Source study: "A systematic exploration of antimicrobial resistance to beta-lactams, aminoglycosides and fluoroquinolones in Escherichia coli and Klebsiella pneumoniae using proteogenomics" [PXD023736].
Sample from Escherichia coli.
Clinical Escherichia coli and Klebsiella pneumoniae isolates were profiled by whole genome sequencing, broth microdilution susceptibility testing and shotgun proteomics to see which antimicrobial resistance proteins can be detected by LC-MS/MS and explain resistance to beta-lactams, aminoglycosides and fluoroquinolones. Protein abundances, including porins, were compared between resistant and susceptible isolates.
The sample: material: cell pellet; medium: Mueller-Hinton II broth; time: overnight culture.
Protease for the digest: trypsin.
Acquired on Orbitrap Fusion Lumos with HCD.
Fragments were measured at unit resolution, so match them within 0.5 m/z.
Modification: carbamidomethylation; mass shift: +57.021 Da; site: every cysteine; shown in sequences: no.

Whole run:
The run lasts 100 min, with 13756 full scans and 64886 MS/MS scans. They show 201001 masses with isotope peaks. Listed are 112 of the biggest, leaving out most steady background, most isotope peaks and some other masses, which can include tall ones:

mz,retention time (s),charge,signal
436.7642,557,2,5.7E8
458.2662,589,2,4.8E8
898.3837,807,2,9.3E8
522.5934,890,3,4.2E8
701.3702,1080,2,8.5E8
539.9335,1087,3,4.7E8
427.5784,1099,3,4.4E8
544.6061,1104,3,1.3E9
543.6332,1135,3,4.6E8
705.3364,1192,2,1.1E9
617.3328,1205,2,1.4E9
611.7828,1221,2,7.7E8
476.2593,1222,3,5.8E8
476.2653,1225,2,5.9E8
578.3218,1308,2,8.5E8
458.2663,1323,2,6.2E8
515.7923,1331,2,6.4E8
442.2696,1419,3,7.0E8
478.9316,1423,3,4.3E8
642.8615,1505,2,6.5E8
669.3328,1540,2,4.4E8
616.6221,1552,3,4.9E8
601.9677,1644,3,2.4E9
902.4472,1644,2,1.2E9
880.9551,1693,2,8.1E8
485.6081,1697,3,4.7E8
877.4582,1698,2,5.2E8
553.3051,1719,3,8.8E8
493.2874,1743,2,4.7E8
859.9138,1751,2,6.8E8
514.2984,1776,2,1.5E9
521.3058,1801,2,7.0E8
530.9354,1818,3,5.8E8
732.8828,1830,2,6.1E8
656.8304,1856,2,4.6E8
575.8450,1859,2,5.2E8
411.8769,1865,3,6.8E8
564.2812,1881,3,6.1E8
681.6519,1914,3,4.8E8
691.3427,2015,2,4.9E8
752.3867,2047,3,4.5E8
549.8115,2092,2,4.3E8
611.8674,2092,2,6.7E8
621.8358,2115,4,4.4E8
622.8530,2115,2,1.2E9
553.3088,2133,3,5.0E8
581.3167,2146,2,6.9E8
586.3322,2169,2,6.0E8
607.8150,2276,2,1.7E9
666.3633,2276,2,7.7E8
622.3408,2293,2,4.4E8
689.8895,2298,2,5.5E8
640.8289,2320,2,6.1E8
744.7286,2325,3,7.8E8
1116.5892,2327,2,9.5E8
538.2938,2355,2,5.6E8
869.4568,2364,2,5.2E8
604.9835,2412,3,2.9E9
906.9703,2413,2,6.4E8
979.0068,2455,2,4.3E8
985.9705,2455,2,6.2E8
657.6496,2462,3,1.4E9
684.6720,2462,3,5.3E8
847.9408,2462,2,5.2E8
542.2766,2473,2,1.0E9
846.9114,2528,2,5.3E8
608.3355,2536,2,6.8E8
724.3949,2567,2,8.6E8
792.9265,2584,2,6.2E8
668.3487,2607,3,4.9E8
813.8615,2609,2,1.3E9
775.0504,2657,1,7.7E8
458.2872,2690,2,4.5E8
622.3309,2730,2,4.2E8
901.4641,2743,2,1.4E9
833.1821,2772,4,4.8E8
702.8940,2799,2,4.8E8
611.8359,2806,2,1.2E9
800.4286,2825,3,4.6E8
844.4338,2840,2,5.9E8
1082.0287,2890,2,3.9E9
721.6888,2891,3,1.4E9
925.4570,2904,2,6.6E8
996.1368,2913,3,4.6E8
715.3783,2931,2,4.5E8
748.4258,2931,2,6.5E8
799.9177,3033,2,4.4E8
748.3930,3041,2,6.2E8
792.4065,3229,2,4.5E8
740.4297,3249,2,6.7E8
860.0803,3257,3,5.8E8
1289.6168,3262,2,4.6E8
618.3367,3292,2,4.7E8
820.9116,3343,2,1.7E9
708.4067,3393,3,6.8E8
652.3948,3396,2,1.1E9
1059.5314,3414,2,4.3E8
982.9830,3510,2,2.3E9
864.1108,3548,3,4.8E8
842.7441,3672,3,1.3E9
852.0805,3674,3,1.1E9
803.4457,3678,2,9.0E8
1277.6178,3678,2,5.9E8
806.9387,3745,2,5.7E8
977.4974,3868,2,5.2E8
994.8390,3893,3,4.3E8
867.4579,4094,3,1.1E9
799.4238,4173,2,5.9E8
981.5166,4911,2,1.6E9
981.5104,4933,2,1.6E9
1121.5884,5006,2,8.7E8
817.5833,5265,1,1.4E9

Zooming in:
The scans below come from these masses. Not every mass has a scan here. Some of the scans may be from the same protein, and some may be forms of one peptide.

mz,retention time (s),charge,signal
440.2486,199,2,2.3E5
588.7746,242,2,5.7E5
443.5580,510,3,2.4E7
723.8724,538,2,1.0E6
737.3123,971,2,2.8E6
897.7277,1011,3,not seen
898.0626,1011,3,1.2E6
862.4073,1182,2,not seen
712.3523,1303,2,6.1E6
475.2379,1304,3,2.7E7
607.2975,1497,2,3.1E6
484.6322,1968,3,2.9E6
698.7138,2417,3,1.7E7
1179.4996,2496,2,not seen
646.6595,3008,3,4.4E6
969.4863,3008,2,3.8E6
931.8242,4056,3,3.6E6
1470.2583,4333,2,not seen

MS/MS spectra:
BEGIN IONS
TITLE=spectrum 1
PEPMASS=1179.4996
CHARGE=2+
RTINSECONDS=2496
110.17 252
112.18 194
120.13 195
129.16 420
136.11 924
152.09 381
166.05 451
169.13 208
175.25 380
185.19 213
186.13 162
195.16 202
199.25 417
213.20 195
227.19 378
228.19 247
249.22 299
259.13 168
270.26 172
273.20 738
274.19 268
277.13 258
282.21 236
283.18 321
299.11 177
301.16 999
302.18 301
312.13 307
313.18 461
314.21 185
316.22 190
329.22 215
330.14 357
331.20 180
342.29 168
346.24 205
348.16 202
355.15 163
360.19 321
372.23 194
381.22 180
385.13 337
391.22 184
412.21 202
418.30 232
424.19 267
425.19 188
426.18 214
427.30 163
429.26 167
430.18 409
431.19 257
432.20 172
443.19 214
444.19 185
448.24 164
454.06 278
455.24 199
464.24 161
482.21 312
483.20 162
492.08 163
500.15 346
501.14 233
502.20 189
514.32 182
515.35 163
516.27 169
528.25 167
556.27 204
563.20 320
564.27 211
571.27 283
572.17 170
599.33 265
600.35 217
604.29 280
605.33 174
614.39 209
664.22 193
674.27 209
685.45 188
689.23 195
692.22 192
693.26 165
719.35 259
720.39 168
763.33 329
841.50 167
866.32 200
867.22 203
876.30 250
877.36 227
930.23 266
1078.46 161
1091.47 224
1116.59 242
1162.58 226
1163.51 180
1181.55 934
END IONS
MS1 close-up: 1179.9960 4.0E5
Candidate: HYFDEALSGGKPGDDDVIEM(+15.99)M(+15.99)
Confidence: 90%
Ion assignments: 301.16 -> b(2); 136.11 -> immonium Y; 273.20 -> a(2); 313.18 -> y(2); 166.05 -> y(1); 430.18 -> b(3)-H2O; 763.33 -> b(6); 283.18 -> b(2)-H2O; 563.20 -> b(4); 424.19 -> y(3)-H2O; 876.30 -> b(7); 674.27 -> b(5)-H2O; 866.32 -> y(7)-H2O; 120.13 -> immonium F; 664.22 -> a(5); 692.22 -> b(5); 448.24 -> b(3)

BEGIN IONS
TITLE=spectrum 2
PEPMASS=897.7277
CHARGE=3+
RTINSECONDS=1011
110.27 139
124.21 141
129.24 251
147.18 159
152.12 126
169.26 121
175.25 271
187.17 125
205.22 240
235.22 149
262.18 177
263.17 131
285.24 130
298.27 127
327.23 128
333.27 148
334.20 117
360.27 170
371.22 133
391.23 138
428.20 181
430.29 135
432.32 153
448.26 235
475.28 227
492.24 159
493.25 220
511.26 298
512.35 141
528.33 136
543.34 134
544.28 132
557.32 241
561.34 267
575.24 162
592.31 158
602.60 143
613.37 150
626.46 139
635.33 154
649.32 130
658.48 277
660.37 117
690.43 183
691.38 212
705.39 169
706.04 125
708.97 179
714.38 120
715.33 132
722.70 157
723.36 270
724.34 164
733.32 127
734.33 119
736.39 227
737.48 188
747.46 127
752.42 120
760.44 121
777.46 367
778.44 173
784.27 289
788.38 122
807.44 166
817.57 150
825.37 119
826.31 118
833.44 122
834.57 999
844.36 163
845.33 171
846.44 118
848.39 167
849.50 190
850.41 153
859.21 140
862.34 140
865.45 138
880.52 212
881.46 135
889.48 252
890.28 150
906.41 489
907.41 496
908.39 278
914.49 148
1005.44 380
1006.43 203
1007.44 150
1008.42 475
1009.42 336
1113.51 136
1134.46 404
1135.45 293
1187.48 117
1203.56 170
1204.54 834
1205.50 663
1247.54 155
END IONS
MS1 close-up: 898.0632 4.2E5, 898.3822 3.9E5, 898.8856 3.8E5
Candidate: M(+15.99)DNDKIDQHSDEIEVESEEKER
Confidence: 99%
Ion assignments: 906.41 -> y(7); 1134.46 -> y(9); 1005.44 -> y(8); 777.46 -> y(6); 1135.45 -> y(9) isotope; 658.48 -> b(11)++; 175.25 -> y(1); 561.34 -> y(4); 1006.43 -> y(8) isotope; 690.43 -> y(5); 778.44 -> y(6) isotope; 848.39 -> b(7); 492.24 -> b(4); 1247.54 -> y(10); 432.32 -> y(3); 110.27 -> immonium H; 1113.51 -> b(9); 543.34 -> y(4)-H2O; 715.33 -> b(6)-H2O; 733.32 -> b(6)

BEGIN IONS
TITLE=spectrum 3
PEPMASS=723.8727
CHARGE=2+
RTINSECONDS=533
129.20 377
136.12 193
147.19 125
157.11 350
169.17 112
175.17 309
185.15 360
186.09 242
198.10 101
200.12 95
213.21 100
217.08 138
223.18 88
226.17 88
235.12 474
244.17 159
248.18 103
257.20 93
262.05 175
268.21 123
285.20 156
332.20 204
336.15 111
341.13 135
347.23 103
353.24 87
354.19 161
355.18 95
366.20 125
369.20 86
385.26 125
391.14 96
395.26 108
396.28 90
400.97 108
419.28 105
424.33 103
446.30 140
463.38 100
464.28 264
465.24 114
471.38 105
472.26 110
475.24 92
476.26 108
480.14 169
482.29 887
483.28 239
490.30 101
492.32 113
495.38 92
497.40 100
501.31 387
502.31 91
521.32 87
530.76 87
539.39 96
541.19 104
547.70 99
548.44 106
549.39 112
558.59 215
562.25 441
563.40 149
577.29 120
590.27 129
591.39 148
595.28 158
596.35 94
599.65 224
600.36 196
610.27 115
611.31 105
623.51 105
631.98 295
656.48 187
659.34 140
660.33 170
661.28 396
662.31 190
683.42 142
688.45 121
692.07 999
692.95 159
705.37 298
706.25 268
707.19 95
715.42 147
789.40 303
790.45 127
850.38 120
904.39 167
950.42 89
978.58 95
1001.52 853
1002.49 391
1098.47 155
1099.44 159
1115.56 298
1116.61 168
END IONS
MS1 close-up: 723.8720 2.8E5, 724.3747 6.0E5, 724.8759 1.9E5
Candidate: ALM(+15.99)NPDKVSQATR
Confidence: 99%
Ion assignments: 1001.52 -> y(9); 562.25 -> y(5); 661.28 -> y(6); 1002.49 -> y(9) isotope; 501.31 -> y(9)++; 185.15 -> b(2); 157.11 -> a(2) or y(1)-H2O; 175.17 -> y(1); 789.40 -> y(7); 1115.56 -> y(10); 631.98 -> y(11)++; 332.20 -> b(3); 662.31 -> y(6) isotope; 1116.61 -> y(10) isotope; 904.39 -> y(8); 563.40 -> y(5) isotope; 446.30 -> b(4); 790.45 -> y(7) isotope; 688.45 -> y(12)++; 395.26 -> y(7)++; 347.23 -> y(3); 475.24 -> y(4)

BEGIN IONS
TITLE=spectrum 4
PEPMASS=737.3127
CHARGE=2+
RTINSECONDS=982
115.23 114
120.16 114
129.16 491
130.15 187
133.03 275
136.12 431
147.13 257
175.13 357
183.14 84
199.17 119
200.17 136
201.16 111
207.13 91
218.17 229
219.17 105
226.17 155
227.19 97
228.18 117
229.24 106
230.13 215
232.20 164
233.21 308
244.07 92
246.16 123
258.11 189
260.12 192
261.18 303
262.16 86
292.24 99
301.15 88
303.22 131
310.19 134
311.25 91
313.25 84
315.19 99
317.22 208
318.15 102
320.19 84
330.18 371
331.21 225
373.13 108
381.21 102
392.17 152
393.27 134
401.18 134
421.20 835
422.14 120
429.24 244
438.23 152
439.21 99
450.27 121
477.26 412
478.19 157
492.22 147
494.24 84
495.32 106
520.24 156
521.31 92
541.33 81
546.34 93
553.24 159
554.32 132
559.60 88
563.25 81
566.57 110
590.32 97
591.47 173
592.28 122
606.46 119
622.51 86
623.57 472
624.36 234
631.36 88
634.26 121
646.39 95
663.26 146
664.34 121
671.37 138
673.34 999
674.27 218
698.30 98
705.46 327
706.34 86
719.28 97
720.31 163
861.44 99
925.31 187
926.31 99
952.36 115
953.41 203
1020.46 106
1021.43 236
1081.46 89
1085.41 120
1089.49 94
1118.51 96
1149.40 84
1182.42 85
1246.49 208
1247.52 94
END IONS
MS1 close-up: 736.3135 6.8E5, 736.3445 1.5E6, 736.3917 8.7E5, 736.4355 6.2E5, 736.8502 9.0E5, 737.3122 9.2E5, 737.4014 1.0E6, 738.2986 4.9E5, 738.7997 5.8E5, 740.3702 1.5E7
Candidate: INPCGYAGM(+15.99)EM(+15.99)AK
Confidence: 99%
Ion assignments: 129.16 -> y(1)-H2O; 623.57 -> y(11)++; 136.12 -> immonium Y; 477.26 -> y(4)-NH3; 705.46 -> b(6); 147.13 -> y(1); 218.17 -> y(2); 1246.49 -> y(11); 478.19 -> y(4)-NH3 isotope; 200.17 -> a(2) or y(2)-H2O; 228.18 -> b(2); 495.32 -> y(9)++; 698.30 -> y(6); 1247.52 -> y(11) isotope; 706.34 -> b(6) isotope; 494.24 -> y(4); 1149.40 -> y(10)

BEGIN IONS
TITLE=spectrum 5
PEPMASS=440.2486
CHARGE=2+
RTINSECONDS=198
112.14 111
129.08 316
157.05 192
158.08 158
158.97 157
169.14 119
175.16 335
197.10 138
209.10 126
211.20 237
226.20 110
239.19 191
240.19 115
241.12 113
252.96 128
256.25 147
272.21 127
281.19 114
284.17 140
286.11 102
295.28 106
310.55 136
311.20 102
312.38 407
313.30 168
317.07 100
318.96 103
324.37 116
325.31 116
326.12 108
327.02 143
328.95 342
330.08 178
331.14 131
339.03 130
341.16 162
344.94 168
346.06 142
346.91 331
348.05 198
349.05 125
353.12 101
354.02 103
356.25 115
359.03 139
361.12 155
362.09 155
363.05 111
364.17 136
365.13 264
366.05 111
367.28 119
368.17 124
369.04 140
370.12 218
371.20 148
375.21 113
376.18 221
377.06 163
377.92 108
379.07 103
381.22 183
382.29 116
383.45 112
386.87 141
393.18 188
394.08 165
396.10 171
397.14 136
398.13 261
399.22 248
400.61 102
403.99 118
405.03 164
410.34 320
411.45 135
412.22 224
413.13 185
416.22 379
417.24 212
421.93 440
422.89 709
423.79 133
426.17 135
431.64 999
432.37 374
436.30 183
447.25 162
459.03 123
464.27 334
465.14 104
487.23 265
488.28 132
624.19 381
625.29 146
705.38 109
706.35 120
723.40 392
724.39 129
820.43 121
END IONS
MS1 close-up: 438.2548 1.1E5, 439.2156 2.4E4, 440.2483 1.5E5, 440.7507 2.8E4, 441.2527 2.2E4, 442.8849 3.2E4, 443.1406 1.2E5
Candidate: RVHAPSGR
Confidence: 99%
Ion assignments: 723.40 -> y(7); 624.19 -> y(6); 416.22 -> y(4); 175.16 -> y(1); 464.27 -> b(4); 129.08 -> a(1); 487.23 -> y(5); 376.18 -> b(3)-NH3; 239.19 -> b(2)-NH3; 393.18 -> b(3); 447.25 -> b(4)-NH3; 256.25 -> b(2); 625.29 -> y(6) isotope; 724.39 -> y(7) isotope; 375.21 -> b(3)-H2O; 705.38 -> b(7); 465.14 -> b(4) isotope

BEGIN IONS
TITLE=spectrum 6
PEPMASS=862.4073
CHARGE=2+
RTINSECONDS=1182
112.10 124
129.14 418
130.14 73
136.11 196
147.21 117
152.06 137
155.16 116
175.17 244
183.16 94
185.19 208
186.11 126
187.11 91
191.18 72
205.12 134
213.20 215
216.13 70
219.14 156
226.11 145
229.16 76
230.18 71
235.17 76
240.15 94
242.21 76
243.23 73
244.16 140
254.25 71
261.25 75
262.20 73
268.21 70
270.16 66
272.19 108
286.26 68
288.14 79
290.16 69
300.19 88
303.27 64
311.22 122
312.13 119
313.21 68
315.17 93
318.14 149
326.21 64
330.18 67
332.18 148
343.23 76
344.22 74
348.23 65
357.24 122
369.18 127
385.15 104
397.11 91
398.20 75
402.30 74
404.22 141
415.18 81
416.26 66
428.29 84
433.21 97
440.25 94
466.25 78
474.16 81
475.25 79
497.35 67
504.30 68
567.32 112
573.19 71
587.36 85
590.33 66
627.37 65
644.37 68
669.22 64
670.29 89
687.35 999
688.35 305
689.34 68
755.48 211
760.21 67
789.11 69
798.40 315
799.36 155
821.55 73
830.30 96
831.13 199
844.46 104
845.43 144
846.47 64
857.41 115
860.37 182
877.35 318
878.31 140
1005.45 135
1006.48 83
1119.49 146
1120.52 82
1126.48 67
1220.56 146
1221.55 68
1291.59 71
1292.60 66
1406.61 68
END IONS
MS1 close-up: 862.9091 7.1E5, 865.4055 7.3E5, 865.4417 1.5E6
Candidate: M(+15.99)GLDATNKW(+3.99)PGETQR
Confidence: 90%
Ion assignments: 687.35 -> y(6); 877.35 -> y(7); 688.35 -> y(6) isotope; 175.17 -> y(1); 860.37 -> y(7)-NH3; 318.14 -> b(3); 1220.56 -> y(10); 1119.49 -> y(9); 404.22 -> y(3); 878.31 -> y(7) isotope; 1005.45 -> y(8); 205.12 -> b(2); 433.21 -> b(4); 830.30 -> b(8)-NH3; 670.29 -> y(6)-NH3; 300.19 -> b(3)-H2O; 587.36 -> b(6)-H2O or b(11)-H2O++; 1006.48 -> y(8) isotope; 1120.52 -> y(9) isotope; 415.18 -> b(4)-H2O; 573.19 -> y(5)-NH3; 1291.59 -> y(11); 789.11 -> y(14)++; 290.16 -> a(3); 1406.61 -> y(12); 1221.55 -> y(10) isotope; 504.30 -> b(5); 590.33 -> y(5); 669.22 -> y(6)-H2O; 303.27 -> y(2)

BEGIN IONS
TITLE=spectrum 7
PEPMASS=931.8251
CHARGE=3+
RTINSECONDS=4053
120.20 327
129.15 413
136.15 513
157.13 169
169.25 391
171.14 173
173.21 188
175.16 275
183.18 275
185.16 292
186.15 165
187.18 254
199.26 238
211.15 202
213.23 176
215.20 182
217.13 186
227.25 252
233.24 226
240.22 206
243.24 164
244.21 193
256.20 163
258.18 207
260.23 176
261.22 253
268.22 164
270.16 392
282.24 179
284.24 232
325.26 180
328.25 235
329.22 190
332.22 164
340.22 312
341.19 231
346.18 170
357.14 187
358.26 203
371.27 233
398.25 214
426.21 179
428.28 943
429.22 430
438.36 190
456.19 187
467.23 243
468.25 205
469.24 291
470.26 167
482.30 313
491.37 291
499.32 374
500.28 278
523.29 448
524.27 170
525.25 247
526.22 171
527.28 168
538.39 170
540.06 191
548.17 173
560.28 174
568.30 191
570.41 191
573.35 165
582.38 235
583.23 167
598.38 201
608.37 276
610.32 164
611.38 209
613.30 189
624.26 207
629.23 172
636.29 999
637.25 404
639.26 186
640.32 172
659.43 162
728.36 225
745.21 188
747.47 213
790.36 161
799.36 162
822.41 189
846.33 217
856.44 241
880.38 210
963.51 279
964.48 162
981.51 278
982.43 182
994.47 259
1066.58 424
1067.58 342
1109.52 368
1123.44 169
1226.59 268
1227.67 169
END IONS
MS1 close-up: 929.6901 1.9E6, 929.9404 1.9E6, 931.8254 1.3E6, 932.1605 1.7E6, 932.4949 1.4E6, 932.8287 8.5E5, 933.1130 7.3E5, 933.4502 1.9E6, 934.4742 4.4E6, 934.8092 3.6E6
Candidate: AADAHGIPFTLSTVSVCPIEEVAPAIK
Confidence: 99%
Ion assignments: 636.29 -> b(7); 428.28 -> y(4); 523.29 -> b(6); 1066.58 -> y(10); 129.15 -> y(1)-H2O; 637.25 -> b(7) isotope; 499.32 -> y(5); 1067.58 -> y(10) isotope; 120.20 -> immonium F; 482.30 -> y(5)-NH3 or b(10)-H2O++; 491.37 -> b(10)++; 963.51 -> b(10)-H2O; 981.51 -> b(10); 1226.59 -> y(11); 856.44 -> y(8); 880.38 -> b(9); 258.18 -> b(3); 598.38 -> y(6); 982.43 -> b(10) isotope; 260.23 -> y(2); 524.27 -> b(6) isotope; 1227.67 -> y(11) isotope; 964.48 -> b(10)-H2O isotope

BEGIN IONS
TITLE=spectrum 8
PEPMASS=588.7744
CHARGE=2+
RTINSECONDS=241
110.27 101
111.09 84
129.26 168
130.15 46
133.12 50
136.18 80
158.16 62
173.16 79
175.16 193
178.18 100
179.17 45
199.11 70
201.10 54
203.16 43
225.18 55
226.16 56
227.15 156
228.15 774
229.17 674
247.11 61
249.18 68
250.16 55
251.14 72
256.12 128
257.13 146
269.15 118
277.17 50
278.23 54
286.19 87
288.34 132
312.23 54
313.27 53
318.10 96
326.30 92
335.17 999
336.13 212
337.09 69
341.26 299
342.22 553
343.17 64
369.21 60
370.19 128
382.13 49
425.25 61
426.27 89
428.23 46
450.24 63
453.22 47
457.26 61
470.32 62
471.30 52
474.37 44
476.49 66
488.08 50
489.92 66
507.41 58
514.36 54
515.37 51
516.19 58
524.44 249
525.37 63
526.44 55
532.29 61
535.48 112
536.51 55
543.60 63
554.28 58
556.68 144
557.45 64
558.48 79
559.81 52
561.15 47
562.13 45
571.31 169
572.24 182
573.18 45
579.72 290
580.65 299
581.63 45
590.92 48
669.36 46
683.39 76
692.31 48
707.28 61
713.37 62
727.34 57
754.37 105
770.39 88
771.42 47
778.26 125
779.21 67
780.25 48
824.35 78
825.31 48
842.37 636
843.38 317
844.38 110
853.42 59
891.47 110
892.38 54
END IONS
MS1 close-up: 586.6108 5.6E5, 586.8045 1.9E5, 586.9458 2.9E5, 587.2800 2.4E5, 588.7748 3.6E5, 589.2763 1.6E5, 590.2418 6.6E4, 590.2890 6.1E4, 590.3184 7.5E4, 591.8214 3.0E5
Candidate: ERIAQEDCR
Confidence: 99%
Ion assignments: 335.17 -> y(2); 842.37 -> b(7); 843.38 -> b(7) isotope; 579.72 -> prec-H2O++; 524.44 -> y(8)++; 175.16 -> y(1); 778.26 -> y(6); 269.15 -> b(2)-NH3; 891.47 -> y(7); 318.10 -> y(2)-NH3; 286.19 -> b(2); 824.35 -> b(7)-H2O; 779.21 -> y(6) isotope; 450.24 -> y(3); 158.16 -> y(1)-NH3; 470.32 -> b(4); 707.28 -> y(5); 727.34 -> b(6); 892.38 -> y(7) isotope; 453.22 -> b(4)-NH3

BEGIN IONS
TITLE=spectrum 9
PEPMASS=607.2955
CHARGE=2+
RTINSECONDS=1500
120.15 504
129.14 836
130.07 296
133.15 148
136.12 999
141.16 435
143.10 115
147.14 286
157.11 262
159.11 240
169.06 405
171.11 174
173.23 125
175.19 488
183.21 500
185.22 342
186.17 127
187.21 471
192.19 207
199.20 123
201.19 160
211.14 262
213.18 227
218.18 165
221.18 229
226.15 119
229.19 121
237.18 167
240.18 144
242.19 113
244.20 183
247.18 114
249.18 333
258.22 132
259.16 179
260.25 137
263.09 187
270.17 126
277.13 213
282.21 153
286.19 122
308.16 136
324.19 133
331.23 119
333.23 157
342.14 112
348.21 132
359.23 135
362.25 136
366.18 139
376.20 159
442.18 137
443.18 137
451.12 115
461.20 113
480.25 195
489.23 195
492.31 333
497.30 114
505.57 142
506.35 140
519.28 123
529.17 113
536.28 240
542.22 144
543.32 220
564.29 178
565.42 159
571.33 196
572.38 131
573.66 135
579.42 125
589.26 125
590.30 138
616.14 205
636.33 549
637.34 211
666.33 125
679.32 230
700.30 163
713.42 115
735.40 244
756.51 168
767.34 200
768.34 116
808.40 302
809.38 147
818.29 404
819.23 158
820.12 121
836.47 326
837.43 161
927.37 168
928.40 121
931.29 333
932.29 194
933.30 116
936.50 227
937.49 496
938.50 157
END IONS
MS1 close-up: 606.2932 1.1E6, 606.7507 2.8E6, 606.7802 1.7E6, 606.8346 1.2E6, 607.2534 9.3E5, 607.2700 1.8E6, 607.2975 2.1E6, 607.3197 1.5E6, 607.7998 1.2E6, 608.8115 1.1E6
Candidate: M(+15.99)ETTVFLSNR
Confidence: 95%
Ion assignments: 636.33 -> y(5); 120.15 -> immonium F; 937.49 -> y(8); 175.19 -> y(1); 249.18 -> a(2); 836.47 -> y(7); 157.11 -> y(1)-H2O; 735.40 -> y(6); 277.13 -> b(2); 637.34 -> y(5) isotope; 489.23 -> y(4); 259.16 -> b(2)-H2O; 837.43 -> y(7) isotope; 376.20 -> y(3); 938.50 -> y(8) isotope; 461.20 -> b(4)-H2O

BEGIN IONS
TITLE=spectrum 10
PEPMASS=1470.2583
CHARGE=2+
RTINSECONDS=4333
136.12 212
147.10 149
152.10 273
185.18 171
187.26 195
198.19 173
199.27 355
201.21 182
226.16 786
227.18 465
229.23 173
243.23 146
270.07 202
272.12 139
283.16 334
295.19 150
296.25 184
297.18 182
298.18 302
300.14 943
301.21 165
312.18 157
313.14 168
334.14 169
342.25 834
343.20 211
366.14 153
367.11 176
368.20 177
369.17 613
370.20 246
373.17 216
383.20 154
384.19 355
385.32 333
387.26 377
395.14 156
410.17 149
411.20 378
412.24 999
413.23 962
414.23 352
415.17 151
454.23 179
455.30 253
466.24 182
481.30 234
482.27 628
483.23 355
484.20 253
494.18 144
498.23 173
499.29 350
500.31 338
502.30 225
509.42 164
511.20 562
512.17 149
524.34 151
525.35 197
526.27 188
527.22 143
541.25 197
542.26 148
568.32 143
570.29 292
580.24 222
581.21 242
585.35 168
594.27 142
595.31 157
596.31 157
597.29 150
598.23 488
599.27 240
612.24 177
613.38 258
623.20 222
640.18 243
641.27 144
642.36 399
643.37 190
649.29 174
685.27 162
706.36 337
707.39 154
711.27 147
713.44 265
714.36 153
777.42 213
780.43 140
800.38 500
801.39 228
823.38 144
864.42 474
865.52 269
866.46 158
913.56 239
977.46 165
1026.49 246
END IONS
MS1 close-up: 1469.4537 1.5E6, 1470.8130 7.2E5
Candidate: IIDALSPQGEVSPQANNDLLSAGM(+15.99)ELLK
Confidence: 99%
Ion assignments: 342.25 -> b(3); 864.42 -> y(8); 199.27 -> a(2); 706.36 -> y(6); 865.52 -> y(8) isotope; 613.38 -> b(6); 502.30 -> y(4); 373.17 -> y(3); 777.42 -> y(7); 526.27 -> b(5); 649.29 -> y(5); 585.35 -> a(6); 977.46 -> y(9); 595.31 -> b(6)-H2O; 395.14 -> b(4)-H2O; 707.39 -> y(6) isotope; 147.10 -> y(1)

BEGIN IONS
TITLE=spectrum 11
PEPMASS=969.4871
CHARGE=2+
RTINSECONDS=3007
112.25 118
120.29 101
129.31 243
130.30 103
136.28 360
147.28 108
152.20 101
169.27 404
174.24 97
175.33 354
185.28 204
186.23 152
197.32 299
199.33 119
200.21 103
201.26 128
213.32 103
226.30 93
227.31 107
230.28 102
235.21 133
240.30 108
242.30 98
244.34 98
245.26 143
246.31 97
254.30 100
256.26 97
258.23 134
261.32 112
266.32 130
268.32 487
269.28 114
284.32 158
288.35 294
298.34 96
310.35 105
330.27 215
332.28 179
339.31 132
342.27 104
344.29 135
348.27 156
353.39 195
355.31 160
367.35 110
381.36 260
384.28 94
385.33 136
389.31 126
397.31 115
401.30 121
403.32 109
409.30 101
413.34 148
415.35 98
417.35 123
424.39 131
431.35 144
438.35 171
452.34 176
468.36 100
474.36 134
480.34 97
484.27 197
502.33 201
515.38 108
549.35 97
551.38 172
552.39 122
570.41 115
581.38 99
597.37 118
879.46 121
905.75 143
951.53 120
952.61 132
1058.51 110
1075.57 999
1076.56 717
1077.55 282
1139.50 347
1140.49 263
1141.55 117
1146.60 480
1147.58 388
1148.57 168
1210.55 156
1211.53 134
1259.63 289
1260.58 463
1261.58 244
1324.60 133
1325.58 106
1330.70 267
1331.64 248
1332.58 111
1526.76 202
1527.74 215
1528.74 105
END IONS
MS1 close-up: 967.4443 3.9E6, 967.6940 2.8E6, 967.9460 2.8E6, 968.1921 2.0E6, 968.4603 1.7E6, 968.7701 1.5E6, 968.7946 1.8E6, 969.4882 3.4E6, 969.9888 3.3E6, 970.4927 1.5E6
Candidate: LSM(+15.99)PVALAPVGLCGM(+15.99)YAR
Confidence: 90%
Ion assignments: 136.28 -> immonium Y; 175.33 -> y(1); 1139.50 -> y(10); 1140.49 -> y(10) isotope; 330.27 -> b(3)-H2O; 1210.55 -> y(11); 348.27 -> b(3); 1211.53 -> y(11) isotope; 201.26 -> b(2); 597.37 -> b(6)-H2O; 570.41 -> y(10)++; 409.30 -> y(3)

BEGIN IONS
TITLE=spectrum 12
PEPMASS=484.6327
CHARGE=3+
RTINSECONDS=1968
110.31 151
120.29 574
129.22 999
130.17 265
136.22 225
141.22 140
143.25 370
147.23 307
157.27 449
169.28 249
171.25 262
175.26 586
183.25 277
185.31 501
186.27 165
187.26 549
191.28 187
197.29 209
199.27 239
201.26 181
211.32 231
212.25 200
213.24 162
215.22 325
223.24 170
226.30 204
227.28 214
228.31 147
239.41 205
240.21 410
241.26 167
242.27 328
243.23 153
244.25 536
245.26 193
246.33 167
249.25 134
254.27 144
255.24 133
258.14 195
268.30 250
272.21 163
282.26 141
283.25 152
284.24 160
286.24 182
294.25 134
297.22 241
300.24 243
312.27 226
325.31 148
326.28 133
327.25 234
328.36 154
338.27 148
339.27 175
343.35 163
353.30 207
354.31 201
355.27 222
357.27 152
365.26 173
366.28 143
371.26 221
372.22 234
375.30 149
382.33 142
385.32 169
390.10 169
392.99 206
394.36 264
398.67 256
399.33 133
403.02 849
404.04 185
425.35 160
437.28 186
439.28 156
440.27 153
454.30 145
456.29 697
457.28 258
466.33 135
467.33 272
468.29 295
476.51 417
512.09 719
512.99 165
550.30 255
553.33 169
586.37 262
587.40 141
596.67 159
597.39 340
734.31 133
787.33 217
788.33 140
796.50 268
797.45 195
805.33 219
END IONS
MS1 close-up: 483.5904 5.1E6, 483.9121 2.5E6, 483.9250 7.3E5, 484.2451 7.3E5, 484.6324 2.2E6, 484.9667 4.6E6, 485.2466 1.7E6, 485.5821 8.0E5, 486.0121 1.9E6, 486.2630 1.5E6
Candidate: IATLAGEPLTLKPK
Confidence: 95%
Ion assignments: 129.22 -> y(1)-H2O; 244.25 -> y(2); 185.31 -> b(2); 157.27 -> a(2); 147.23 -> y(1); 796.50 -> y(7); 586.37 -> y(5); 372.22 -> y(3); 286.24 -> b(3); 399.33 -> b(4)

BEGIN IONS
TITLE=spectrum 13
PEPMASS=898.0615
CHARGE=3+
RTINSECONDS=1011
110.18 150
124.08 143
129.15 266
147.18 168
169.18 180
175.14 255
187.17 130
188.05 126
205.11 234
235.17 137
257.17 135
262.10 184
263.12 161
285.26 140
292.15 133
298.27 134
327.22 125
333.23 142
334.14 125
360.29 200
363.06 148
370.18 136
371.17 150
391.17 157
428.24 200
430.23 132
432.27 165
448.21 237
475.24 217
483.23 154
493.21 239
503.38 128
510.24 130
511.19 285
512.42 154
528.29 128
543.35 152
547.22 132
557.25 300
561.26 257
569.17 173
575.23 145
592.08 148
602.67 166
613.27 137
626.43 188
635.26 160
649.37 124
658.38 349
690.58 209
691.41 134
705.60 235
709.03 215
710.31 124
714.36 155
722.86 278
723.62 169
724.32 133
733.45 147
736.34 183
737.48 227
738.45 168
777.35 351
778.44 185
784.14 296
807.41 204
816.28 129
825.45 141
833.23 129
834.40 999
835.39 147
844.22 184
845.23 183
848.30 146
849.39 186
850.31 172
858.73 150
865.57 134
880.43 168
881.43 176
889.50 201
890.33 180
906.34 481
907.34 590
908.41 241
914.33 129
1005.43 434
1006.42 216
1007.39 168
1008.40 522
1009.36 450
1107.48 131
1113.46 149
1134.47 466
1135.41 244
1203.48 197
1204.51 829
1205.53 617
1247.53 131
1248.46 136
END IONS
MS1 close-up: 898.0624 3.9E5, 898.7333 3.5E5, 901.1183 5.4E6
Candidate: M(+15.99)DNDKIDQHSDEIEVESEEKER via the M+1 peak
Confidence: 98%
Ion assignments: 906.34 -> y(7); 1134.47 -> y(9); 1005.43 -> y(8); 777.35 -> y(6); 658.38 -> b(11)++; 557.25 -> b(9)++; 722.86 -> b(12)++; 561.26 -> y(4); 175.14 -> y(1); 1135.41 -> y(9) isotope; 1006.42 -> y(8) isotope; 778.44 -> y(6) isotope; 432.27 -> y(3); 110.18 -> immonium H; 1113.46 -> b(9); 848.30 -> b(7); 1247.53 -> y(10); 503.38 -> y(8)++

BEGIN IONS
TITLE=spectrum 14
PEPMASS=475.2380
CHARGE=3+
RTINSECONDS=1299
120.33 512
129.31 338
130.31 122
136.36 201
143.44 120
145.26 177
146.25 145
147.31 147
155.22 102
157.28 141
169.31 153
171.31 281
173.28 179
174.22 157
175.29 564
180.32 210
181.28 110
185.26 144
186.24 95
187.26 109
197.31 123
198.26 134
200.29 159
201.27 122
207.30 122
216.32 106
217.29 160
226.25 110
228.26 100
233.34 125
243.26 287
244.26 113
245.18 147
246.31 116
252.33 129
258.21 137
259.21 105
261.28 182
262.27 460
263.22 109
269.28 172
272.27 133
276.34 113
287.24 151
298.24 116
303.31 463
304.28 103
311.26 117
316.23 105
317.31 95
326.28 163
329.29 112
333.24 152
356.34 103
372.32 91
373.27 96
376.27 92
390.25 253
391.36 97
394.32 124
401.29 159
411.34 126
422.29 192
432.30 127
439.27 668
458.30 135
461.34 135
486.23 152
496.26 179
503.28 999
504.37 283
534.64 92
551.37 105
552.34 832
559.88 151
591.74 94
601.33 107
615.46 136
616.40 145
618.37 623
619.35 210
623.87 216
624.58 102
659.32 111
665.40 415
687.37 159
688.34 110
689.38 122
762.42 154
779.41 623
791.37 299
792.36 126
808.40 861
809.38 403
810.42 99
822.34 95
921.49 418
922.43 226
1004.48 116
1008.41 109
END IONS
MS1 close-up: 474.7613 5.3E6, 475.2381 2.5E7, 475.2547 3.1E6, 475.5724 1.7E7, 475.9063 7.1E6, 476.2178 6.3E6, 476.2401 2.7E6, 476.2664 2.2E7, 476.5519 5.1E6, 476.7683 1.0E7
Candidate: IGANM(+15.99)IW(+3.99)DAEKR
Confidence: 90%
Ion assignments: 503.28 -> b(5) or y(4); 808.40 -> y(6); 552.34 -> b(10)-H2O++; 618.37 -> y(5); 175.29 -> y(1); 303.31 -> y(2); 921.49 -> y(7) or b(8); 809.38 -> y(6) isotope; 619.35 -> y(5) isotope; 486.23 -> b(5)-NH3 or y(4)-NH3; 616.40 -> b(6); 461.34 -> y(7)++ or b(8)++; 432.30 -> y(3); 601.33 -> y(5)-NH3; 356.34 -> b(4); 591.74 -> y(9)++

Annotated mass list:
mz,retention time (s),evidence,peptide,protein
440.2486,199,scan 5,RVHAPSGR,adk
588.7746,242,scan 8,ERIAQEDCR,adk
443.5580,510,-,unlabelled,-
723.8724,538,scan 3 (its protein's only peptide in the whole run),ALM(+15.99)NPDKVSQATR,cytR (rests on one peptide)
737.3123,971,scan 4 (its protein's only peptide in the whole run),INPCGYAGM(+15.99)EM(+15.99)AK,lipB (rests on one peptide)
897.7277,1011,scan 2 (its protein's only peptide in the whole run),M(+15.99)DNDKIDQHSDEIEVESEEKER,yfdC (rests on one peptide)
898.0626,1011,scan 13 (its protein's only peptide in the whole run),M(+15.99)DNDKIDQHSDEIEVESEEKER via the M+1 peak,yfdC (rests on one peptide)
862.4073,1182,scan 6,M(+15.99)GLDATNKW(+3.99)PGETQR,ubiD
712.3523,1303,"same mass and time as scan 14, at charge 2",IGANM(+15.99)IW(+3.99)DAEKR,cysK
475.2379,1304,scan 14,IGANM(+15.99)IW(+3.99)DAEKR,cysK
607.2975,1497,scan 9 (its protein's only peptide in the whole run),M(+15.99)ETTVFLSNR,Uncharacterized protein in traD-traI intergenic region (P18355) (rests on one peptide)
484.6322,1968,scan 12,IATLAGEPLTLKPK,qseB
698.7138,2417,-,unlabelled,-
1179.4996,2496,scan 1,HYFDEALSGGKPGDDDVIEM(+15.99)M(+15.99),ypfH
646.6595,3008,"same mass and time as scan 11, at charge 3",LSM(+15.99)PVALAPVGLCGM(+15.99)YAR,lldD
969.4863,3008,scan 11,LSM(+15.99)PVALAPVGLCGM(+15.99)YAR,lldD
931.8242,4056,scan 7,AADAHGIPFTLSTVSVCPIEEVAPAIK,lldD
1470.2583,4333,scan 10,IIDALSPQGEVSPQANNDLLSAGM(+15.99)ELLK,yidB

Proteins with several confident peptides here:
- Scans 5 and 8: 2 peptides of Adenylate kinase (adk, P69442). These scans cover residues 70-78 and 124-131 of its 214 residues.
- Scans 7 and 11: 2 peptides of L-lactate dehydrogenase (lldD, Q8XDF7). These scans cover residues 69-86 and 95-121 of its 396 residues.